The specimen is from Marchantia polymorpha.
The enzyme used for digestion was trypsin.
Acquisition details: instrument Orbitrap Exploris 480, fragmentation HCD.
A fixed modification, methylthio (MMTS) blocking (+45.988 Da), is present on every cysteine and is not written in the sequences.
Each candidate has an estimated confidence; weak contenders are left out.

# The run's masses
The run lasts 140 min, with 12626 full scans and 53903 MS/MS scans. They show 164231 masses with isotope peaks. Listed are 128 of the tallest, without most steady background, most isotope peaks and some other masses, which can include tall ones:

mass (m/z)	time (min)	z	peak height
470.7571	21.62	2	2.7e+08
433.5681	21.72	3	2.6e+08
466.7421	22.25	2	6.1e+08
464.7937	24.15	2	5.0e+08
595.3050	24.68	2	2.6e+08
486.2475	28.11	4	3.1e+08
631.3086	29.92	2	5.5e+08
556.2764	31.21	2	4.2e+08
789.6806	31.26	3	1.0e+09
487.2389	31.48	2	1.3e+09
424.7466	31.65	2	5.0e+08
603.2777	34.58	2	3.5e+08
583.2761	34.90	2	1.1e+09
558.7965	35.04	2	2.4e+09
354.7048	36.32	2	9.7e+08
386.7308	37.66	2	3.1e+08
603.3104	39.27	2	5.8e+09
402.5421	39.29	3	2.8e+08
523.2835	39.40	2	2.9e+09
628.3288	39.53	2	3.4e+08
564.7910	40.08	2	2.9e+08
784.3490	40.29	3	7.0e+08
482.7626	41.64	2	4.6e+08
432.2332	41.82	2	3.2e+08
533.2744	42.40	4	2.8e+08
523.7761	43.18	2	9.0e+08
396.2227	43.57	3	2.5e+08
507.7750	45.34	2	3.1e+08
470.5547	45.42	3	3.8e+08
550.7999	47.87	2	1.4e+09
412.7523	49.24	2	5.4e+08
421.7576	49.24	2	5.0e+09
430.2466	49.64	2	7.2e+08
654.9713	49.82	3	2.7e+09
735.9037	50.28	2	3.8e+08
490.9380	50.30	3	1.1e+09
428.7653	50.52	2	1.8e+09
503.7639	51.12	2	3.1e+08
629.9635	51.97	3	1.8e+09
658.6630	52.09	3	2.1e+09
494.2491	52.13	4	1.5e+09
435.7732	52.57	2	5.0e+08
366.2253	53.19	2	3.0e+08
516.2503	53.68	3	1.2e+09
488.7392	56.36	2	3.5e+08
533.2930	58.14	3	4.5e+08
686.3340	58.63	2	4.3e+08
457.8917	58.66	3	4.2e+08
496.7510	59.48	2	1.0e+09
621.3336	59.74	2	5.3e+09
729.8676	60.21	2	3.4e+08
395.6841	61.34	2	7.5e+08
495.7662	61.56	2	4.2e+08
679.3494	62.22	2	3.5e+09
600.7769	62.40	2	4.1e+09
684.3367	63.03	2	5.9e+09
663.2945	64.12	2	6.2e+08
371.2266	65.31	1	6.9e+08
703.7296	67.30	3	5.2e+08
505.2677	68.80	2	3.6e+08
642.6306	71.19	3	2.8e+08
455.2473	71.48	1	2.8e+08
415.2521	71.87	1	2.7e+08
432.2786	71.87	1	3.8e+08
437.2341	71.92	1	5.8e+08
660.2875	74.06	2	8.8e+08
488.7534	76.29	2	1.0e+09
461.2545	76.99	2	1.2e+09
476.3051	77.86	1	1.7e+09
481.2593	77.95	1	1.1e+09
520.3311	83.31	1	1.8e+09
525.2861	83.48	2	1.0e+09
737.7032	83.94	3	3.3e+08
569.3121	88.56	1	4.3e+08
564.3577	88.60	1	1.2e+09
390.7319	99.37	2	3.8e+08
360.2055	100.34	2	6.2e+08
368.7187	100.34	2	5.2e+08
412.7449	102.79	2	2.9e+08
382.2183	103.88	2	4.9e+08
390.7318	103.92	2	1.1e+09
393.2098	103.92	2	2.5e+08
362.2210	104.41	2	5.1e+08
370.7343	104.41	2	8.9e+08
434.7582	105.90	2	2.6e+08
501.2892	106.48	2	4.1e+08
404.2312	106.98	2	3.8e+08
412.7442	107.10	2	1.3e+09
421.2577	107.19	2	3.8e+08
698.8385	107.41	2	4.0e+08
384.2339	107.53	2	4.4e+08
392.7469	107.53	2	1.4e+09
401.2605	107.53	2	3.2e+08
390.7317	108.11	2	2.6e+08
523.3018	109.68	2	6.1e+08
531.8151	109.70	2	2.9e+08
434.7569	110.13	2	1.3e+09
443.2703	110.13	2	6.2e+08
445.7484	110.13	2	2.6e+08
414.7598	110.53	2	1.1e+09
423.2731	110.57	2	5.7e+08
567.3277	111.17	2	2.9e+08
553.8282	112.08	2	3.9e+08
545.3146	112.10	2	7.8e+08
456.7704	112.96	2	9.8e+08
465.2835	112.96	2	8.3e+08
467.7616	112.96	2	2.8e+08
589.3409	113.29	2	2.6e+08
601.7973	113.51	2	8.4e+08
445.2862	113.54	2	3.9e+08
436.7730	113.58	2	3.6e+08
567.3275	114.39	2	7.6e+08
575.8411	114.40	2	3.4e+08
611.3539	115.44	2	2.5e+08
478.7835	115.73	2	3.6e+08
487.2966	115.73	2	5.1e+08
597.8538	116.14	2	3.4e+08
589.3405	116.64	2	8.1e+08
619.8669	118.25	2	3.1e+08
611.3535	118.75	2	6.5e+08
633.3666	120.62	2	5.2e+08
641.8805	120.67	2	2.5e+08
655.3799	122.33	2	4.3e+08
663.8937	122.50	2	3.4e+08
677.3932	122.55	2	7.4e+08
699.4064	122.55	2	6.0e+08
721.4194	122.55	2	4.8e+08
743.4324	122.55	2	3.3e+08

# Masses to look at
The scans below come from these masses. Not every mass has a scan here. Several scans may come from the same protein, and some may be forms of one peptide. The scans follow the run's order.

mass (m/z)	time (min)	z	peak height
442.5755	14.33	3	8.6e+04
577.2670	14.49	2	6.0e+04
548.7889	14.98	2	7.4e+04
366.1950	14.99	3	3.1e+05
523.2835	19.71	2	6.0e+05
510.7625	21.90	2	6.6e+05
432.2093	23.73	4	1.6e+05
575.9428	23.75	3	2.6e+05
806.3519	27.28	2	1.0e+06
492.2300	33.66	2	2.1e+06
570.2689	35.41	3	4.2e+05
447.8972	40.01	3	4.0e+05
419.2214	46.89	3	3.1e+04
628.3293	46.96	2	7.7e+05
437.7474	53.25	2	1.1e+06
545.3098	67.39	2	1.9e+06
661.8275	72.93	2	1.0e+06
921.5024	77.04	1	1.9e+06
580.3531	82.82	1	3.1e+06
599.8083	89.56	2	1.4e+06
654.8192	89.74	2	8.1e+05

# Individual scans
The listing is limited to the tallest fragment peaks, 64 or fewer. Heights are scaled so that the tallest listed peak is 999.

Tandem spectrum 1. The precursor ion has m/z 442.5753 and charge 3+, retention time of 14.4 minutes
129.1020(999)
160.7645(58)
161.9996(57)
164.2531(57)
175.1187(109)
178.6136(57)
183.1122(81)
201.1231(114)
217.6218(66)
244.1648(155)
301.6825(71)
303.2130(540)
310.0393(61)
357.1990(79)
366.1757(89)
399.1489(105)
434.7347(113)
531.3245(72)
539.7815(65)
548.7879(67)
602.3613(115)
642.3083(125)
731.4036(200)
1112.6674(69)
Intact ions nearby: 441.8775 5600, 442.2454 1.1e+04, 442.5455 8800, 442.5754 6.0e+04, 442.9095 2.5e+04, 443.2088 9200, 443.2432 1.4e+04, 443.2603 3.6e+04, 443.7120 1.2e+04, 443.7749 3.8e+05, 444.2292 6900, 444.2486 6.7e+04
Peak labels:
ion	m/z
y1	175.1187
y2	303.2130
y4	531.3245
y5	602.3613
y5(2+)	301.6825
y6	731.4036
y7(2+)	434.7347
y9(2+)	548.7879
y6-H2O(2+)	357.1990
y9-H2O(2+)	539.7815
internal EVH	366.1757
Proposed sequence: TKEVHEALDKR
Confidence: 0.99
From: FRIGIDA-like protein (Mp_1g06900, A0AAF6AMD0)

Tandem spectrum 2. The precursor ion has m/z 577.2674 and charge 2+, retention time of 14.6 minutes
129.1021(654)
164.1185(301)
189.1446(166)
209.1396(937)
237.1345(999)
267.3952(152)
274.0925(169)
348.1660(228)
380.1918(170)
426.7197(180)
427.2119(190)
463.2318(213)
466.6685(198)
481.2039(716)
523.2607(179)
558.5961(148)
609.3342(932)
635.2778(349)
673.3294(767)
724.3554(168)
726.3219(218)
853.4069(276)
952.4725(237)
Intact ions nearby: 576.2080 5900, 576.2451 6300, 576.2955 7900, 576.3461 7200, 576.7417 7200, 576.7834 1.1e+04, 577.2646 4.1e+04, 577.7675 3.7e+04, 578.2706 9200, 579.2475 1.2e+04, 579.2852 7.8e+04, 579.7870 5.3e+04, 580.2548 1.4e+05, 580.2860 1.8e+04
Peak labels:
ion	m/z
y6	673.3294
b2	237.1345
b4	481.2039
b6	635.2778
y1-H2O	129.1021
y6-CH4SO	609.3342
y8-CH4SO	853.4069
y9-CH4SO	952.4725
b3-H2O	348.1660
a2	209.1396
internal PGPQ	380.1918
Proposed sequence: HVEDPGPQM(ox)K
Confidence: 0.90
From: Uncharacterized protein (AXG93_2265s1120, A0A176WDM4)

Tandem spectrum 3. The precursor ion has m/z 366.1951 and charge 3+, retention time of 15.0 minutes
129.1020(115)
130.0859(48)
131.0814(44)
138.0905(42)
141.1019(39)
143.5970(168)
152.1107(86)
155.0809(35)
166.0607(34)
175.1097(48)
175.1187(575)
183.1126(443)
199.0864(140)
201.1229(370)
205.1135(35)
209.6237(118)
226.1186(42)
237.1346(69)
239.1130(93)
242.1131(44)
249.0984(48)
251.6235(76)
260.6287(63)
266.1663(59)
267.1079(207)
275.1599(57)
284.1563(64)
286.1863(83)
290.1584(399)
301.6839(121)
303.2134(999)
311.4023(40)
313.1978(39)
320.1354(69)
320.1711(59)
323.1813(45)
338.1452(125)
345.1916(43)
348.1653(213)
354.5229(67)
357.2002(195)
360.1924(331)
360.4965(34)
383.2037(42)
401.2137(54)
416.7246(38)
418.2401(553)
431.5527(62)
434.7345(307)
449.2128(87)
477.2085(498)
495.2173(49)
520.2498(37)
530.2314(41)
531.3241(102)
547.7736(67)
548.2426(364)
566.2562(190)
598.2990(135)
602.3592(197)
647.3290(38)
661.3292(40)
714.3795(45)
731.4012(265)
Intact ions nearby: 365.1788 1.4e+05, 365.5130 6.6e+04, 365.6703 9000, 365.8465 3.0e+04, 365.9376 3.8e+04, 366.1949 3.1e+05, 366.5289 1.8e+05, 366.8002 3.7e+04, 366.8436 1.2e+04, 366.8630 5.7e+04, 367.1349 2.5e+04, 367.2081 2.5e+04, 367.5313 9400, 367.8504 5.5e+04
Against scan 1, this peptide measures about 229.14 Da lighter. The peaks in common include that scan's y1, y2, y4, y5, y5(2+), y6 and y7(2+).
Peak labels:
ion	m/z
y1	175.1187
y2	303.2134
y2(2+)	152.1107
y3	418.2401
y3(2+)	209.6237
y4	531.3241
y4(2+)	266.1663
y5	602.3592
y5(2+)	301.6839
y6	731.4012
y7(2+)	434.7345
y7(3+)	290.1584
y8(3+)	323.1813
b4	495.2173
b5	566.2562
y2-NH3	286.1863
y2-NH3(2+)	143.5970
y3-NH3	401.2137
y6-NH3	714.3795
y6-H2O(2+)	357.2002
b3-H2O	348.1653
b4-H2O	477.2085
b5-H2O	548.2426
b6-H2O	661.3292
a2	201.1229
prec-H2O(3+)	360.1924
internal VH	237.1346
internal HE-CO	239.1130
internal HE-H2O	249.0984
internal HE	267.1079
internal HEA-H2O	320.1354
internal HEA	338.1452
Proposed sequence: EVHEALDKR
Confidence: 0.99
From: FRIGIDA-like protein (Mp_1g06900, A0AAF6AMD0)

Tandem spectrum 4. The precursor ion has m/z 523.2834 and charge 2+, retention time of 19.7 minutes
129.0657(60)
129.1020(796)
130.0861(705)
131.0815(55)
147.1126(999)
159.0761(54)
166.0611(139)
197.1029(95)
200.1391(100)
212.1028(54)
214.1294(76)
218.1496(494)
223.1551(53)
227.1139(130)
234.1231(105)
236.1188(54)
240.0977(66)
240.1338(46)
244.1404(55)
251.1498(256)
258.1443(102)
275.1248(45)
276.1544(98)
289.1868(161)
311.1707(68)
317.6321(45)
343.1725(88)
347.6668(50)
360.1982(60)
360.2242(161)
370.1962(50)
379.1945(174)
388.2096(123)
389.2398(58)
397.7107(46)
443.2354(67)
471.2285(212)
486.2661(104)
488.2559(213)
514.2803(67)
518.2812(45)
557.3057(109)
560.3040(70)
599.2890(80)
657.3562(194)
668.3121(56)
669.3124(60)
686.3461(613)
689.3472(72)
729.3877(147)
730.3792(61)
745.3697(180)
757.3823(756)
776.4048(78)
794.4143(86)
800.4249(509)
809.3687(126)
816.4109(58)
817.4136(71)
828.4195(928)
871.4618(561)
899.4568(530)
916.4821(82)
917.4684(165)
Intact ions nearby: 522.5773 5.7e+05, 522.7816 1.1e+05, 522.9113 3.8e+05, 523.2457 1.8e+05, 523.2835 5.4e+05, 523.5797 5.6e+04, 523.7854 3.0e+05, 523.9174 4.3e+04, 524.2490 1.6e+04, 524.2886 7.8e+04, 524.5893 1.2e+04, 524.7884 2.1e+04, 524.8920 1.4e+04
Peak labels:
ion	m/z
y1	147.1126
y2	218.1496
y3	289.1868
y4	360.2242
y6	560.3040
y7	689.3472
b2	244.1404
b4	486.2661
b5	557.3057
b6	686.3461
b7	757.3823
b7(2+)	379.1945
b8	828.4195
b9	899.4568
y1-H2O	129.1020
y1-NH3	130.0861
y2-H2O	200.1391
b2-NH3	227.1139
a7	729.3877
a8	800.4249
a9	871.4618
prec-H2O(2+)	514.2803
Proposed sequence: SRLEAEAAAK
Confidence: 0.99
From: FRIGIDA-like protein (Mp_1g06900, A0AAF6AMD0)
Further peaks fit a co-eluting peptide: GREQQSAGSM(ox)ELEK/3 at m/z 522.58, with b2 214.1294, y2 276.1544, b3 343.1725, y3 389.2398, b4 471.2285, y4 518.2812, b5 599.2890, y7 809.3687

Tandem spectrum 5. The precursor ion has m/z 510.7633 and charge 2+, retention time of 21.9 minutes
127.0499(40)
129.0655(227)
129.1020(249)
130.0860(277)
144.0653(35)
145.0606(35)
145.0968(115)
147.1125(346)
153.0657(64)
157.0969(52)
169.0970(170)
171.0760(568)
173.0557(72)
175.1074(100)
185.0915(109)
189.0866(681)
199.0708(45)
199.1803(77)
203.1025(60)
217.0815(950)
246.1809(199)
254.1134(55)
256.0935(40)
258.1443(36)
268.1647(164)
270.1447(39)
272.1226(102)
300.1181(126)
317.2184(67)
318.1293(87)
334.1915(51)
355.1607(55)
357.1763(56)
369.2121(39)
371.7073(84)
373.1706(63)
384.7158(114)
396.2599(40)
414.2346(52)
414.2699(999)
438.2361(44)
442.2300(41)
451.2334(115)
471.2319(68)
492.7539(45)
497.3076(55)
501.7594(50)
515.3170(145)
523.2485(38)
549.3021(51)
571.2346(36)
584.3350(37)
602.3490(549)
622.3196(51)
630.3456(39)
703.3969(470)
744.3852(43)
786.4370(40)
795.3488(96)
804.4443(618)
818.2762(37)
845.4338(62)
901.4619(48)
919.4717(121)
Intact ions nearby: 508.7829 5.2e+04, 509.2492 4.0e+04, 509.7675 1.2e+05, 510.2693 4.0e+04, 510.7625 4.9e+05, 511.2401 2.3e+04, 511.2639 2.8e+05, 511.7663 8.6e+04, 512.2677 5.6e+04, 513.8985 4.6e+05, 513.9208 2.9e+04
Peak labels:
ion	m/z
y1	147.1125
y2	246.1809
y3	317.2184
y4	414.2699
y5	515.3170
y6	602.3490
y7	703.3969
y8	804.4443
y9	919.4717
b2	217.0815
b3	318.1293
y1-H2O	129.1020
y1-NH3	130.0860
y4-H2O	396.2599
y5-H2O	497.3076
y6-H2O	584.3350
y8-H2O	786.4370
y9-H2O	901.4619
y9-H2O(2+)	451.2334
b2-H2O	199.0708
b3-H2O	300.1181
a2	189.0866
prec-H2O(2+)	501.7594
internal PA	169.0970
internal TT-CO	175.1074
internal TT-H2O	185.0915
internal TT	203.1025
internal PAV	268.1647
internal TPA	270.1447
internal STPA	357.1763
internal TPAV	369.2121
Proposed sequence: TDTTSTPAVK
Confidence: 0.99
From: FRIGIDA-like protein (Mp_1g06900, A0AAF6AMD0)

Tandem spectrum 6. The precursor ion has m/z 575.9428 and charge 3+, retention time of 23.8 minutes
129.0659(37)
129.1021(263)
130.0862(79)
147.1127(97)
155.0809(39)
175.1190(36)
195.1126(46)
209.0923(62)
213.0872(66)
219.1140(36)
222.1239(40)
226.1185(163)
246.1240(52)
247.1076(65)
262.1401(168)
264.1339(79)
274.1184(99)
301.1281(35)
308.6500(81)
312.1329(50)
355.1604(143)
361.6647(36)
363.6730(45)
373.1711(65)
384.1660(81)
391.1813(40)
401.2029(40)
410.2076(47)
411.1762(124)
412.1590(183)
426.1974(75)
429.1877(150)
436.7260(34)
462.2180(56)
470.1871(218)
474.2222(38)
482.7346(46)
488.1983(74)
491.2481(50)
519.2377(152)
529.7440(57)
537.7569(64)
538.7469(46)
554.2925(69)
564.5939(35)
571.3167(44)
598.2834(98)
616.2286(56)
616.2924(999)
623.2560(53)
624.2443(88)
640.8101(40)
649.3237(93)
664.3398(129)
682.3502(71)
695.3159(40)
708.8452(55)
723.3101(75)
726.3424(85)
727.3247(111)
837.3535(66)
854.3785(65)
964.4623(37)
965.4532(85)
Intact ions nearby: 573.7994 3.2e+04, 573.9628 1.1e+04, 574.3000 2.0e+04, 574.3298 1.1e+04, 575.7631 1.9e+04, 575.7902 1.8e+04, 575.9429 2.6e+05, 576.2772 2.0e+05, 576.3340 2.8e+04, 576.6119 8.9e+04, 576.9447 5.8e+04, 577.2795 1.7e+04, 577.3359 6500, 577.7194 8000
Peak labels:
ion	m/z
y1	147.1127
y2	262.1401
y3	391.1813
y4	462.2180
y5	519.2377
y6	616.2924
y6(2+)	308.6500
y8(2+)	436.7260
y12(2+)	649.3237
b3	429.1877
b7	854.3785
y1-H2O	129.1021
y1-NH3	130.0862
y3-H2O	373.1711
y6-H2O	598.2834
y7-H2O	726.3424
y7-NH3	727.3247
y7-H2O(2+)	363.6730
y12-NH3(2+)	640.8101
y13-H2O(2+)	708.8452
b2-H2O	274.1184
b3-H2O	411.1762
b3-NH3	412.1590
b5-H2O	623.2560
b5-NH3	624.2443
b5-H2O(2+)	312.1329
b6-NH3	723.3101
b6-H2O(2+)	361.6647
b7-NH3	837.3535
b8-H2O	964.4623
b8-NH3	965.4532
b8-H2O(2+)	482.7346
a2	264.1339
internal GA	129.0659
internal PG	155.0809
internal PD	213.0872
internal QP	226.1185
internal YH	301.1281
internal PGAE	355.1604
internal PDVN	426.1974
internal PGAED	470.1871
internal PDVNK	554.2925
internal PDVNKQ	682.3502
Proposed sequence: QYHPDVNKQPGAEDK
Confidence: 0.99
From: J domain-containing protein (AXG93_3825s1200, A0A176W839)

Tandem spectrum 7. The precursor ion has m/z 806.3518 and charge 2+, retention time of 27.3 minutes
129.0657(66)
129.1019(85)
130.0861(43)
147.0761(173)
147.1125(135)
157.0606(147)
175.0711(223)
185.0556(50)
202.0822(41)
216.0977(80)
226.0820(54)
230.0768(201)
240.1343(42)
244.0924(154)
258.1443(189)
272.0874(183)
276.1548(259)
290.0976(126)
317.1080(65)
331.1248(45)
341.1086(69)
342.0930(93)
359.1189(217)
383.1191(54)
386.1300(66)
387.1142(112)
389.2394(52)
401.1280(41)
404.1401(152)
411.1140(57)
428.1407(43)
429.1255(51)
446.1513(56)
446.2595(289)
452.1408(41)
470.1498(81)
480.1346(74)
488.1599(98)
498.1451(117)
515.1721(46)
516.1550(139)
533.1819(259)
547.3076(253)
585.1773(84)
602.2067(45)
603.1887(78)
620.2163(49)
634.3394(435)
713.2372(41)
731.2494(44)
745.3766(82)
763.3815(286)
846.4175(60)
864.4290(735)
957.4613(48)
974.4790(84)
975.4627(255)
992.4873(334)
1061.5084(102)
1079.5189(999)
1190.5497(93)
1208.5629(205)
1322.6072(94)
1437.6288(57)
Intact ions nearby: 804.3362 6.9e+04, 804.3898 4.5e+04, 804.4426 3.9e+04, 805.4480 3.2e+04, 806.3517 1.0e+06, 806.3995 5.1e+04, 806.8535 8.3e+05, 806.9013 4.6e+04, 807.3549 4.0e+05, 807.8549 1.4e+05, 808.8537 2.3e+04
Peak labels:
ion	m/z
y1	147.1125
y2	276.1548
y3	389.2394
y4	446.2595
y5	547.3076
y6	634.3394
y7	763.3815
y8	864.4290
y9	992.4873
y10	1079.5189
y11	1208.5629
y12	1322.6072
y13	1437.6288
b2	175.0711
b3	290.0976
b4	404.1401
b5	533.1819
b6	620.2163
y1-H2O	129.1019
y1-NH3	130.0861
y2-H2O	258.1443
y7-H2O	745.3766
y8-H2O	846.4175
y9-H2O	974.4790
y9-NH3	975.4627
y10-H2O	1061.5084
y11-H2O	1190.5497
b2-H2O	157.0606
b3-H2O	272.0874
b4-H2O	386.1300
b4-NH3	387.1142
b5-H2O	515.1721
b5-NH3	516.1550
b6-H2O	602.2067
b6-NH3	603.1887
b7-NH3	731.2494
a2	147.0761
internal DN-CO	202.0822
internal SQ	216.0977
internal NE-H2O	226.0820
internal DN	230.0768
internal NE	244.0924
internal SDN	317.1080
internal NES	331.1248
internal DNE-H2O	341.1086
internal DNE	359.1189
internal SDNE	446.1513
Proposed sequence: SSDNESQTESTGIEK
Confidence: 0.99
From: J domain-containing protein (AXG93_3825s1200, A0A176W839)

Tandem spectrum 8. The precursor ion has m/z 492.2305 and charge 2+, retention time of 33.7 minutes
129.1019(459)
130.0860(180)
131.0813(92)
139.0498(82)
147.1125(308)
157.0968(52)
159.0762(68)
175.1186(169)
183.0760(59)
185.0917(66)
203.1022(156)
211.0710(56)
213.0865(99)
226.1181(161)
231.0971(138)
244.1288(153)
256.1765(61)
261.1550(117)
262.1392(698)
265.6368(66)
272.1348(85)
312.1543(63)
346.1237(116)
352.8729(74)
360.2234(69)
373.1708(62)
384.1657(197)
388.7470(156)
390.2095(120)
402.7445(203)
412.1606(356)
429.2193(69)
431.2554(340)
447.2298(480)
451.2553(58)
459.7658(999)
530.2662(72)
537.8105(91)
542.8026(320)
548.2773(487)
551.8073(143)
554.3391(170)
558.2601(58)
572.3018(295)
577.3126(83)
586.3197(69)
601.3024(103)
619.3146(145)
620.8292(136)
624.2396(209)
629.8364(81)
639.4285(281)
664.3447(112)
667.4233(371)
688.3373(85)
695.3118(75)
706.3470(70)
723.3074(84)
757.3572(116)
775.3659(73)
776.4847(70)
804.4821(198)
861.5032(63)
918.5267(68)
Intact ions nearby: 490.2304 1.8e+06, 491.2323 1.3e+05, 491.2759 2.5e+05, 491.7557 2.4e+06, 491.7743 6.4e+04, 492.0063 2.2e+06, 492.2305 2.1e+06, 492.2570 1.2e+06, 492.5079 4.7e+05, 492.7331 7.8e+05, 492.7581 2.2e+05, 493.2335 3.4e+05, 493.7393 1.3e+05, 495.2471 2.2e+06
Peak labels:
ion	m/z
y1	147.1125
y2	261.1550
y3	360.2234
y5	572.3018
b3	412.1606
b5	624.2396
b6	723.3074
y1-H2O	129.1019
y1-NH3	130.0860
y2-NH3	244.1288
a3	384.1657
a6	695.3118
Proposed sequence: (pyro)-QYHPDVNK
Confidence: 0.95
From: J domain-containing protein (AXG93_3825s1200, A0A176W839)

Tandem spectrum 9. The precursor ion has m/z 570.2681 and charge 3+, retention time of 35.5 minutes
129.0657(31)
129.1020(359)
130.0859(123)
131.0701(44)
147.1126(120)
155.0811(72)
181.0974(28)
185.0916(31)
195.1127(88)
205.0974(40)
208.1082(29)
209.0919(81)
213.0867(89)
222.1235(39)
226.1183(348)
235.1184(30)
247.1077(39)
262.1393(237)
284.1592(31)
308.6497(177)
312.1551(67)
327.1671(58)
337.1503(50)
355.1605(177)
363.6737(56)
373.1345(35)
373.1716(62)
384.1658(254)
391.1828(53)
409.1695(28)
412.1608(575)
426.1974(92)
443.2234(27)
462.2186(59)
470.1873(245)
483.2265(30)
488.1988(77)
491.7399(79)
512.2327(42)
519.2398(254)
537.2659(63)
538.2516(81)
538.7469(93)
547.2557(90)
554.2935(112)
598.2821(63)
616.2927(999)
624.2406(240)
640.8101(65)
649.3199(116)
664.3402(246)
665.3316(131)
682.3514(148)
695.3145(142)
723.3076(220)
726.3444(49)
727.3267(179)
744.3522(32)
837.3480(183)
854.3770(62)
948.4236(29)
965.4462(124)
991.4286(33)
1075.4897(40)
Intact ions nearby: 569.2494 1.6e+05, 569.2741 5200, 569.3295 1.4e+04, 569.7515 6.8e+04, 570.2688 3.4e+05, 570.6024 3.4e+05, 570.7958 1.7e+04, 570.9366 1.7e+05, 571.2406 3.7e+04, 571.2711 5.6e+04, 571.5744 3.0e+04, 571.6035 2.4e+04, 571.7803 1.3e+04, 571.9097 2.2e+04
Compared with scan 6, this peptide measures about 17.02 Da lighter. Shared peaks include that scan's y1, y2, y3, y4, y5, y6, y6(2+) and y12(2+). Moved by the same mass: that scan's b3 to 412.1608, b7 to 837.3480.
Peak labels:
ion	m/z
y1	147.1126
y2	262.1393
y3	391.1828
y4	462.2186
y5	519.2398
y6	616.2927
y6(2+)	308.6497
y7	744.3522
y12(2+)	649.3199
b3	412.1608
b5	624.2406
b6	723.3076
b7	837.3480
b8	965.4462
b8(2+)	483.2265
b9(2+)	547.2557
y1-H2O	129.1020
y1-NH3	130.0859
y3-H2O	373.1716
y6-H2O	598.2821
y7-H2O	726.3444
y7-NH3	727.3267
y7-H2O(2+)	363.6737
y12-NH3(2+)	640.8101
b8-NH3	948.4236
b9-H2O	1075.4897
b9-H2O(2+)	538.2516
b9-NH3(2+)	538.7469
a2	247.1077
a3	384.1658
a6	695.3145
internal GA	129.0657
internal PG	155.0811
internal PD-CO	185.0916
internal PD	213.0867
internal QP	226.1183
internal HP	235.1184
internal PDV	312.1551
internal PGAE	355.1605
internal GAED	373.1345
internal PDVN	426.1974
internal PGAED	470.1873
internal PDVNK	554.2935
internal PDVNKQ	682.3514
Proposed sequence: (pyro)-QYHPDVNKQPGAEDK
Confidence: 0.99
From: J domain-containing protein (AXG93_3825s1200, A0A176W839)

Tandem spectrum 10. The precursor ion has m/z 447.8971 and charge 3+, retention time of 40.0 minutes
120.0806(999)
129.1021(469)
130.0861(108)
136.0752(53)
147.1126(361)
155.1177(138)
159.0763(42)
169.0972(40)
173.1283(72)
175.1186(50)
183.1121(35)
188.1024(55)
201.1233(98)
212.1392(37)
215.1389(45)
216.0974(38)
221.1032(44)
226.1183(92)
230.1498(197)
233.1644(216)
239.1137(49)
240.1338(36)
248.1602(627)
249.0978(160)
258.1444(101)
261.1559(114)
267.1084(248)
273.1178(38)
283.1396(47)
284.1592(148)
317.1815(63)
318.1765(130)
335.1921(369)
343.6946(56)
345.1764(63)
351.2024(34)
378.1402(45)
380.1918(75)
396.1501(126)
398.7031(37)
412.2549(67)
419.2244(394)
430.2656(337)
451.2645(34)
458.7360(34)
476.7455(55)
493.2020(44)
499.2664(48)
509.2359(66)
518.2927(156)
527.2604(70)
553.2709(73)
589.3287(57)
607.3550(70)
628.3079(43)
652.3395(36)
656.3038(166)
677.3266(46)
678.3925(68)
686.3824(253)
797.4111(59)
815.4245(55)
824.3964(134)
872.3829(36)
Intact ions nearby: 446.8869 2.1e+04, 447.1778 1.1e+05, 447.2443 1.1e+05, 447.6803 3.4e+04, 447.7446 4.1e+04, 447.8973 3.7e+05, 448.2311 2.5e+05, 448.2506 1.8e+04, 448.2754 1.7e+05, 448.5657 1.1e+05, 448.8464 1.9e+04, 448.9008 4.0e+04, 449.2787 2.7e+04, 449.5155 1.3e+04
Peak labels:
ion	m/z
y1	147.1126
y3	318.1765
y4	419.2244
y5	518.2927
y6	589.3287
y7	686.3824
y7(2+)	343.6946
y8	815.4245
y9(2+)	476.7455
b2	261.1559
b4	527.2604
b5	656.3038
b7	824.3964
y1-H2O	129.1021
y1-NH3	130.0861
y8-H2O	797.4111
a2	233.1644
a4	499.2664
a5	628.3079
internal TG	159.0763
internal PA	169.0972
internal VT-CO	173.1283
internal VT-H2O	183.1121
internal VT	201.1233
internal EH-CO	239.1137
internal VTG-H2O	240.1338
internal EH-H2O	249.0978
internal VTG	258.1444
internal EH	267.1084
internal TGN	273.1178
internal EHE-H2O	378.1402
internal LEH	380.1918
internal EHE	396.1501
internal EHEP	493.2020
internal LEHE	509.2359
immonium F	120.0806
Proposed sequence: FLEHEPAVTGNK
Confidence: 0.99
From: Uncharacterized protein (AXG93_2265s1120, A0A176WDM4)

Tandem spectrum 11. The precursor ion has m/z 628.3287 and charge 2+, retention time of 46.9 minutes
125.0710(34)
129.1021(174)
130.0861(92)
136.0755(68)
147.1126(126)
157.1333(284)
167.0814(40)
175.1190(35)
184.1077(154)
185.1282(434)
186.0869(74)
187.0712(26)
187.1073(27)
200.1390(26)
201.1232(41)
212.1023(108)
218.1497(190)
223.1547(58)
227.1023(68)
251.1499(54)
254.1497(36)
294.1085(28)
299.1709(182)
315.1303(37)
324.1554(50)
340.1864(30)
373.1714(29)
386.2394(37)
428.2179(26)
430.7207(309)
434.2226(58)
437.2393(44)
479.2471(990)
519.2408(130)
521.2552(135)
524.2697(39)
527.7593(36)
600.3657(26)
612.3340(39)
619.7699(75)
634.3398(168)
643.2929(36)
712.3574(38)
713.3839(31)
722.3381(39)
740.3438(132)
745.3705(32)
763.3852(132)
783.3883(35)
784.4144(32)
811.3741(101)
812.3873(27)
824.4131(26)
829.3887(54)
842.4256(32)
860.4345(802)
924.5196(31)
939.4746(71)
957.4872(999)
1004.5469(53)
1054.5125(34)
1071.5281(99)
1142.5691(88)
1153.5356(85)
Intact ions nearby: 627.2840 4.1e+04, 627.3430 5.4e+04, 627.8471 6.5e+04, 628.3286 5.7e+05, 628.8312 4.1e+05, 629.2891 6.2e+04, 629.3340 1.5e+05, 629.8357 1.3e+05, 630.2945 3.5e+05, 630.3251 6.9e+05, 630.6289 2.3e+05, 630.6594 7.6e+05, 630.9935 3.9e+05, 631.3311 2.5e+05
Peak labels:
ion	m/z
y1	147.1126
y2	218.1497
y4	434.2226
y5	521.2552
y6	634.3398
y7	763.3852
y8	860.4345
y8(2+)	430.7207
y9	957.4872
y9(2+)	479.2471
y10	1071.5281
y11	1142.5691
b2	185.1282
b3	299.1709
y1-H2O	129.1021
y1-NH3	130.0861
y2-H2O	200.1390
y2-NH3	201.1232
y7-H2O	745.3705
y8-H2O	842.4256
y9-H2O	939.4746
y10-NH3	1054.5125
y10-NH3(2+)	527.7593
a2	157.1333
internal NP-CO	184.1077
internal AN	186.0869
internal NP	212.1023
internal PE	227.1023
internal PPE	324.1554
internal PEL	340.1864
internal PPEL	437.2393
internal PPELS	524.2697
internal PELSSE	643.2929
Proposed sequence: IANPPELSSEAK
Confidence: 0.99
From: Cytosol aminopeptidase domain-containing protein (AXG93_1154s2100, A0A176WSD8)

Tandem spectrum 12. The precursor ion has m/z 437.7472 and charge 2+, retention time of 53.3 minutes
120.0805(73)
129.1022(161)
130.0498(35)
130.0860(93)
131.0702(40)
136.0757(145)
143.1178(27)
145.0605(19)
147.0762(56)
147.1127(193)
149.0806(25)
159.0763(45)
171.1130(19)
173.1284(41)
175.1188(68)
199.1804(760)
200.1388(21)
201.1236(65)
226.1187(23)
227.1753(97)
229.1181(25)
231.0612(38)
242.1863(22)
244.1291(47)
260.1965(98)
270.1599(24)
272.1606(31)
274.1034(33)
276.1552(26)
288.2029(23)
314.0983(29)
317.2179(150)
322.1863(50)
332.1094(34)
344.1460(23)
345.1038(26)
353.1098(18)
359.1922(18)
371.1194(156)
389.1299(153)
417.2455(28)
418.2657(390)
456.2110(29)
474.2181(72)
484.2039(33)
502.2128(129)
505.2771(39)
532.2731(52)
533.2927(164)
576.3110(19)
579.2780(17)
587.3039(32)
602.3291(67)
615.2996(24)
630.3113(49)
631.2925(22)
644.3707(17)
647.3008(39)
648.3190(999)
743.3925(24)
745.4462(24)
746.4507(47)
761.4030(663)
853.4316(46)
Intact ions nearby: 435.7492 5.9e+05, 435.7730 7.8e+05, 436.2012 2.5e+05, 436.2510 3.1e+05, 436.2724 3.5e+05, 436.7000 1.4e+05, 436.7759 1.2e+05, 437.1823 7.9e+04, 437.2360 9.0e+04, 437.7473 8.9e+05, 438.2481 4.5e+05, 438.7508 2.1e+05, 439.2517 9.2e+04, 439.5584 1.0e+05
Peak labels:
ion	m/z
y1	147.1127
y2	260.1965
y3	317.2179
y4	418.2657
y5	533.2927
y6	648.3190
y7	761.4030
b2	227.1753
b6	615.2996
y1-H2O	129.1022
y1-NH3	130.0860
y2-H2O	242.1863
y4-NH3(2+)	201.1236
y6-H2O	630.3113
y6-NH3	631.2925
y7-H2O	743.3925
a2	199.1804
a6	587.3039
internal GL-CO	143.1178
internal TG	159.0763
internal GL	171.1130
internal LD	229.1181
internal DD	231.0612
internal TGL	272.1606
internal DTG	274.1034
internal DDT-H2O	314.0983
internal DDT	332.1094
internal LDD	344.1460
internal DDTG	389.1299
Proposed sequence: LLDDTGLK
Confidence: 0.99
From: Uncharacterized protein (AXG93_2265s1120, A0A176WDM4)

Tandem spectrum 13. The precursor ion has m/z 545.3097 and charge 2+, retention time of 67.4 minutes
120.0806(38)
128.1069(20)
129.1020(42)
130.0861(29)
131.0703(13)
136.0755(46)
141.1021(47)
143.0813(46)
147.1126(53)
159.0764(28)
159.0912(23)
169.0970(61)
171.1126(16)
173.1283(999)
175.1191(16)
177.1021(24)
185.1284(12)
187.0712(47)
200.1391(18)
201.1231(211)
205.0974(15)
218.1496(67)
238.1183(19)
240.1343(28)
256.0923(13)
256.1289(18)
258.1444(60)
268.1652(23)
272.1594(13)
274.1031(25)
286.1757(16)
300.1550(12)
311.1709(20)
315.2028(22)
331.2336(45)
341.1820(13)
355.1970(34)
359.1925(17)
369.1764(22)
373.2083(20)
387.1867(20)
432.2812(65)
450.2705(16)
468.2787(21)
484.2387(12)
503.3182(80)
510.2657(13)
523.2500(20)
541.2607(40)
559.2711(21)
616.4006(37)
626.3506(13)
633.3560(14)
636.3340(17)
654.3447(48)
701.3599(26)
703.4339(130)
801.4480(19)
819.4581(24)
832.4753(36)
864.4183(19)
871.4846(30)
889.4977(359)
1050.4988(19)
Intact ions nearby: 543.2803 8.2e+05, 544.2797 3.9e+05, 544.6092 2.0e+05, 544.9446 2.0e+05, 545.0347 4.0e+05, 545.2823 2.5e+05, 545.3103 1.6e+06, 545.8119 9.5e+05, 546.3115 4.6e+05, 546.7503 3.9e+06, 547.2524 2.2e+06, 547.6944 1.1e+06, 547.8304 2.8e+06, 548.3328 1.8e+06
Peak labels:
ion	m/z
y1	147.1126
y2	218.1496
y3	331.2336
y4	432.2812
y5	503.3182
y6	616.4006
y7	703.4339
y8	832.4753
y9	889.4977
b2	201.1231
b3	258.1444
b4	387.1867
y1-H2O	129.1020
y1-NH3	130.0861
y2-H2O	200.1391
y9-H2O	871.4846
b3-H2O	240.1343
b4-H2O	369.1764
a2	173.1283
a4	359.1925
internal GE-CO	159.0764
internal LG	171.1126
internal IA	185.1284
internal GE	187.0712
internal GES-H2O	256.0923
internal IAT-H2O	268.1652
internal SIA	272.1594
internal GES	274.1031
internal IAT	286.1757
internal LGE	300.1550
internal SIAT	373.2083
Proposed sequence: SLGESIATIAK
Confidence: 0.99
From: Cytosol aminopeptidase domain-containing protein (AXG93_1154s2100, A0A176WSD8)

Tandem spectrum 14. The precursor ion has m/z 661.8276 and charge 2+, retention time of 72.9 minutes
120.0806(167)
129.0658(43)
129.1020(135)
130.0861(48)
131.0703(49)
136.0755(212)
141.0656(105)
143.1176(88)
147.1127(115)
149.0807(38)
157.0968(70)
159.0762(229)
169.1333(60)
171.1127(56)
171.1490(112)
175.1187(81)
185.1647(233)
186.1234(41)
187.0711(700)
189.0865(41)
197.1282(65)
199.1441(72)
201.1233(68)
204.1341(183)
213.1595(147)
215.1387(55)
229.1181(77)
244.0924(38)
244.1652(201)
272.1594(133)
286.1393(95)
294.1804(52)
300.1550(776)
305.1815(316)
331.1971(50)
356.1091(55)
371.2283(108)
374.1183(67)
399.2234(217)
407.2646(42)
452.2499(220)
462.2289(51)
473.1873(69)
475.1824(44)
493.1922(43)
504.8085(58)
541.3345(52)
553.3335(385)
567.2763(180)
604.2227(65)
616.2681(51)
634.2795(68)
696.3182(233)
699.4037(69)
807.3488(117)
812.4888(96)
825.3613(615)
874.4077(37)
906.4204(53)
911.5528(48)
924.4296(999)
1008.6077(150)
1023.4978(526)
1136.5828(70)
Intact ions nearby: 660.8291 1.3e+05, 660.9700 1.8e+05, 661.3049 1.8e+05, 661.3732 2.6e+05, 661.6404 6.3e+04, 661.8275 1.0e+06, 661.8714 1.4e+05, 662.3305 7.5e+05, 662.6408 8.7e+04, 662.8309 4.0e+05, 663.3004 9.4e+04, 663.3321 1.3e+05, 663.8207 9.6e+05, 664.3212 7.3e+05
Peak labels:
ion	m/z
y1	147.1127
y2	204.1341
y3	305.1815
y4	452.2499
y5	567.2763
y6	696.3182
y7	825.3613
y8	924.4296
y9	1023.4978
y10	1136.5828
b2	187.0711
b3	300.1550
b4	399.2234
y1-H2O	129.1020
y1-NH3	130.0861
y2-H2O	186.1234
y7-H2O	807.3488
y8-H2O	906.4204
a2	159.0762
a3	272.1594
a4	371.2283
internal VV-CO	171.1490
internal IV-CO	185.1647
internal VV	199.1441
internal VE-CO	201.1233
internal IV	213.1595
internal VE	229.1181
internal EED-H2O	356.1091
internal EED	374.1183
internal VEED	473.1873
internal EDFT	493.1922
immonium F	120.0806
Proposed sequence: GEIVVEEDFTGK
Confidence: 0.99
From: Cytosol aminopeptidase domain-containing protein (AXG93_1154s2100, A0A176WSD8)

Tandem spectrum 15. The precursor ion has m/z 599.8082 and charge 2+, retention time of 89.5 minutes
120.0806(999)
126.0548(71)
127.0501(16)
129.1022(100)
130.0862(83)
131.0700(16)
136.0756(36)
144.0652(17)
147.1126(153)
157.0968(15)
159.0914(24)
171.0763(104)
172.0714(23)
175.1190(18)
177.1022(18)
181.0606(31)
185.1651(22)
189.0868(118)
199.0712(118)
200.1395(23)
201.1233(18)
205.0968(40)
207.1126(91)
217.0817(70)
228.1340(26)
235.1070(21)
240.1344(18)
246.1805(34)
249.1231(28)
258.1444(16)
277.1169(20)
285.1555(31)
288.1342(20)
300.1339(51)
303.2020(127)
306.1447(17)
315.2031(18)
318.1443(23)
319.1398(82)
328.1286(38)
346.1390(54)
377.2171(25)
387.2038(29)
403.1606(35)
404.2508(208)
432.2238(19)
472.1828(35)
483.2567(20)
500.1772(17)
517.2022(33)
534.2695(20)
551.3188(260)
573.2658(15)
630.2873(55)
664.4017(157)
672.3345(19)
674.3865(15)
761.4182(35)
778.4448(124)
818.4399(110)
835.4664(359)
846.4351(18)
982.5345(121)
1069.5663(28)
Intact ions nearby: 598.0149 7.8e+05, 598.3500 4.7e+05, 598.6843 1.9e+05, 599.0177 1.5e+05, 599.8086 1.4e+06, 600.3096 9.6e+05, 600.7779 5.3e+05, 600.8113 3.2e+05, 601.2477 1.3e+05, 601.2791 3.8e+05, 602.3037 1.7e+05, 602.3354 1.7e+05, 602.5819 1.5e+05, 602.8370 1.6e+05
Peak labels:
ion	m/z
y1	147.1126
y2	246.1805
y3	303.2020
y4	404.2508
y5	551.3188
y6	664.4017
y7	778.4448
y8	835.4664
y9	982.5345
y10	1069.5663
b2	217.0817
y1-H2O	129.1022
y1-NH3	130.0862
y7-NH3	761.4182
y8-NH3	818.4399
y9-NH3(2+)	483.2567
b2-H2O	199.0712
b3-H2O	346.1390
b4-H2O	403.1606
b5-H2O	517.2022
b6-H2O	630.2873
a2	189.0868
internal GV	157.0968
internal GN	172.0714
internal FG-CO	177.1022
internal NL-CO	200.1395
internal FG	205.0968
internal SF-CO	207.1126
internal NL	228.1340
internal SF	235.1070
internal TGV-H2O	240.1344
internal FT	249.1231
internal TGV	258.1444
internal GNL	285.1555
internal FTG-H2O	288.1342
internal FTG	306.1447
internal FGN	319.1398
internal FGNL	432.2238
immonium F	120.0806
Proposed sequence: ESFGNLFTGVK
Confidence: 0.99
From: Uncharacterized protein (AXG93_939s1130, A0A176VP60)

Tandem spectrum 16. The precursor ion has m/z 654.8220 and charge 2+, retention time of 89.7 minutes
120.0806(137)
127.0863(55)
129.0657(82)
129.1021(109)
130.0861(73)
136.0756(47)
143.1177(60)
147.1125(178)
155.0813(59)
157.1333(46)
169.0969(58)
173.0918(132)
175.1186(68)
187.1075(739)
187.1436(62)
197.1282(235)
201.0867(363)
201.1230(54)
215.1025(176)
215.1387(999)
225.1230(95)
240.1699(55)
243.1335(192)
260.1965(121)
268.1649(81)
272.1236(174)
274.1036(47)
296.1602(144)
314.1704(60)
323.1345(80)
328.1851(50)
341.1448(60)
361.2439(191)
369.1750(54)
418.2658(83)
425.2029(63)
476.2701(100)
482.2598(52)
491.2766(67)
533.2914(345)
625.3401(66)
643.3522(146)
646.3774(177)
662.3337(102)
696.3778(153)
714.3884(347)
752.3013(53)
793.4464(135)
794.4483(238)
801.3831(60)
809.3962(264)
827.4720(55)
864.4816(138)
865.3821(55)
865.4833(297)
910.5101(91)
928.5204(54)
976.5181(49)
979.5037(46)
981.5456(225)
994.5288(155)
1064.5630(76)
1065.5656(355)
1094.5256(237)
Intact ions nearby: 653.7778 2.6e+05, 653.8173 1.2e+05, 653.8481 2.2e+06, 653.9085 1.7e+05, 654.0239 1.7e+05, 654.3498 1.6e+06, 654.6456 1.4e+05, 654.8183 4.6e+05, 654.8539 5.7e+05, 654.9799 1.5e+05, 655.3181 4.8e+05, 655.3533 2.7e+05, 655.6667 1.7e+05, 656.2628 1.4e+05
Peak labels:
ion	m/z
y1	147.1125
y2	260.1965
y4	418.2658
y5	533.2914
y6	662.3337
y7	809.3962
y9	979.5037
y10	1094.5256
b2	215.1025
y1-H2O	129.1021
y1-NH3	130.0861
a2	187.1075
internal VN(deam)G	272.1236
internal DSA	274.1036
immonium F	120.0806
Proposed sequence: DVN(deam)GIFEDSALK
Confidence: 0.90
From: Cytosol aminopeptidase domain-containing protein (AXG93_1154s2100, A0A176WSD8)

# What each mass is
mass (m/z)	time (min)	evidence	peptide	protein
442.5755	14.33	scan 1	TKEVHEALDKR	FRIGIDA-like protein (A0AAF6AMD0)
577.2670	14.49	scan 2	HVEDPGPQM(ox)K	Uncharacterized protein (A0A176WDM4)
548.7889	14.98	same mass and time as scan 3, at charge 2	EVHEALDKR	FRIGIDA-like protein (A0AAF6AMD0)
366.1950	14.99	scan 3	EVHEALDKR	FRIGIDA-like protein (A0AAF6AMD0)
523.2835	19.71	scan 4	SRLEAEAAAK	FRIGIDA-like protein (A0AAF6AMD0)
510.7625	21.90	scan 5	TDTTSTPAVK	FRIGIDA-like protein (A0AAF6AMD0)
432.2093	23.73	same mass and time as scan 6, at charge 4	QYHPDVNKQPGAEDK	J domain-containing protein (A0A176W839)
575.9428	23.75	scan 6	QYHPDVNKQPGAEDK	J domain-containing protein (A0A176W839)
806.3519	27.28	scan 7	SSDNESQTESTGIEK	J domain-containing protein (A0A176W839)
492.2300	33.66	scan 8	(pyro)-QYHPDVNK	J domain-containing protein (A0A176W839)
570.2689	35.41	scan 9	(pyro)-QYHPDVNKQPGAEDK	J domain-containing protein (A0A176W839)
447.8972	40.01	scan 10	FLEHEPAVTGNK	Uncharacterized protein (A0A176WDM4)
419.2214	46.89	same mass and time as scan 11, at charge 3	IANPPELSSEAK	Cytosol aminopeptidase domain-containing protein (A0A176WSD8)
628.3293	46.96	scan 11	IANPPELSSEAK	Cytosol aminopeptidase domain-containing protein (A0A176WSD8)
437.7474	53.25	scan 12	LLDDTGLK	Uncharacterized protein (A0A176WDM4)
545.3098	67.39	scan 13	SLGESIATIAK	Cytosol aminopeptidase domain-containing protein (A0A176WSD8)
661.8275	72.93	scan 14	GEIVVEEDFTGK	Cytosol aminopeptidase domain-containing protein (A0A176WSD8)
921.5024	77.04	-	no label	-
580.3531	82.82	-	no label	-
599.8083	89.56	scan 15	ESFGNLFTGVK	Uncharacterized protein (A0A176VP60)
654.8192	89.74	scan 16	DVN(deam)GIFEDSALK	Cytosol aminopeptidase domain-containing protein (A0A176WSD8)

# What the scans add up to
- Scans 1, 3, 4 and 5: 4 peptides of FRIGIDA-like protein (Mp_1g06900, A0AAF6AMD0). These scans cover residues 76-86, 124-133 and 211-220 of its 654 residues.
- Scans 2, 10 and 12: 3 peptides of Uncharacterized protein (AXG93_2265s1120, A0A176WDM4). These scans cover residues 246-255, 462-473 and 723-730 of its 735 residues.
- Scans 6, 7, 8 and 9: 3 peptides of J domain-containing protein (AXG93_3825s1200, A0A176W839). These scans cover residues 179-193 and 573-587 of its 676 residues.
- Scans 11, 13, 14 and 16: 4 peptides of Cytosol aminopeptidase domain-containing protein (AXG93_1154s2100, A0A176WSD8). These scans cover residues 348-359, 370-381, 416-426 and 437-448 of its 824 residues.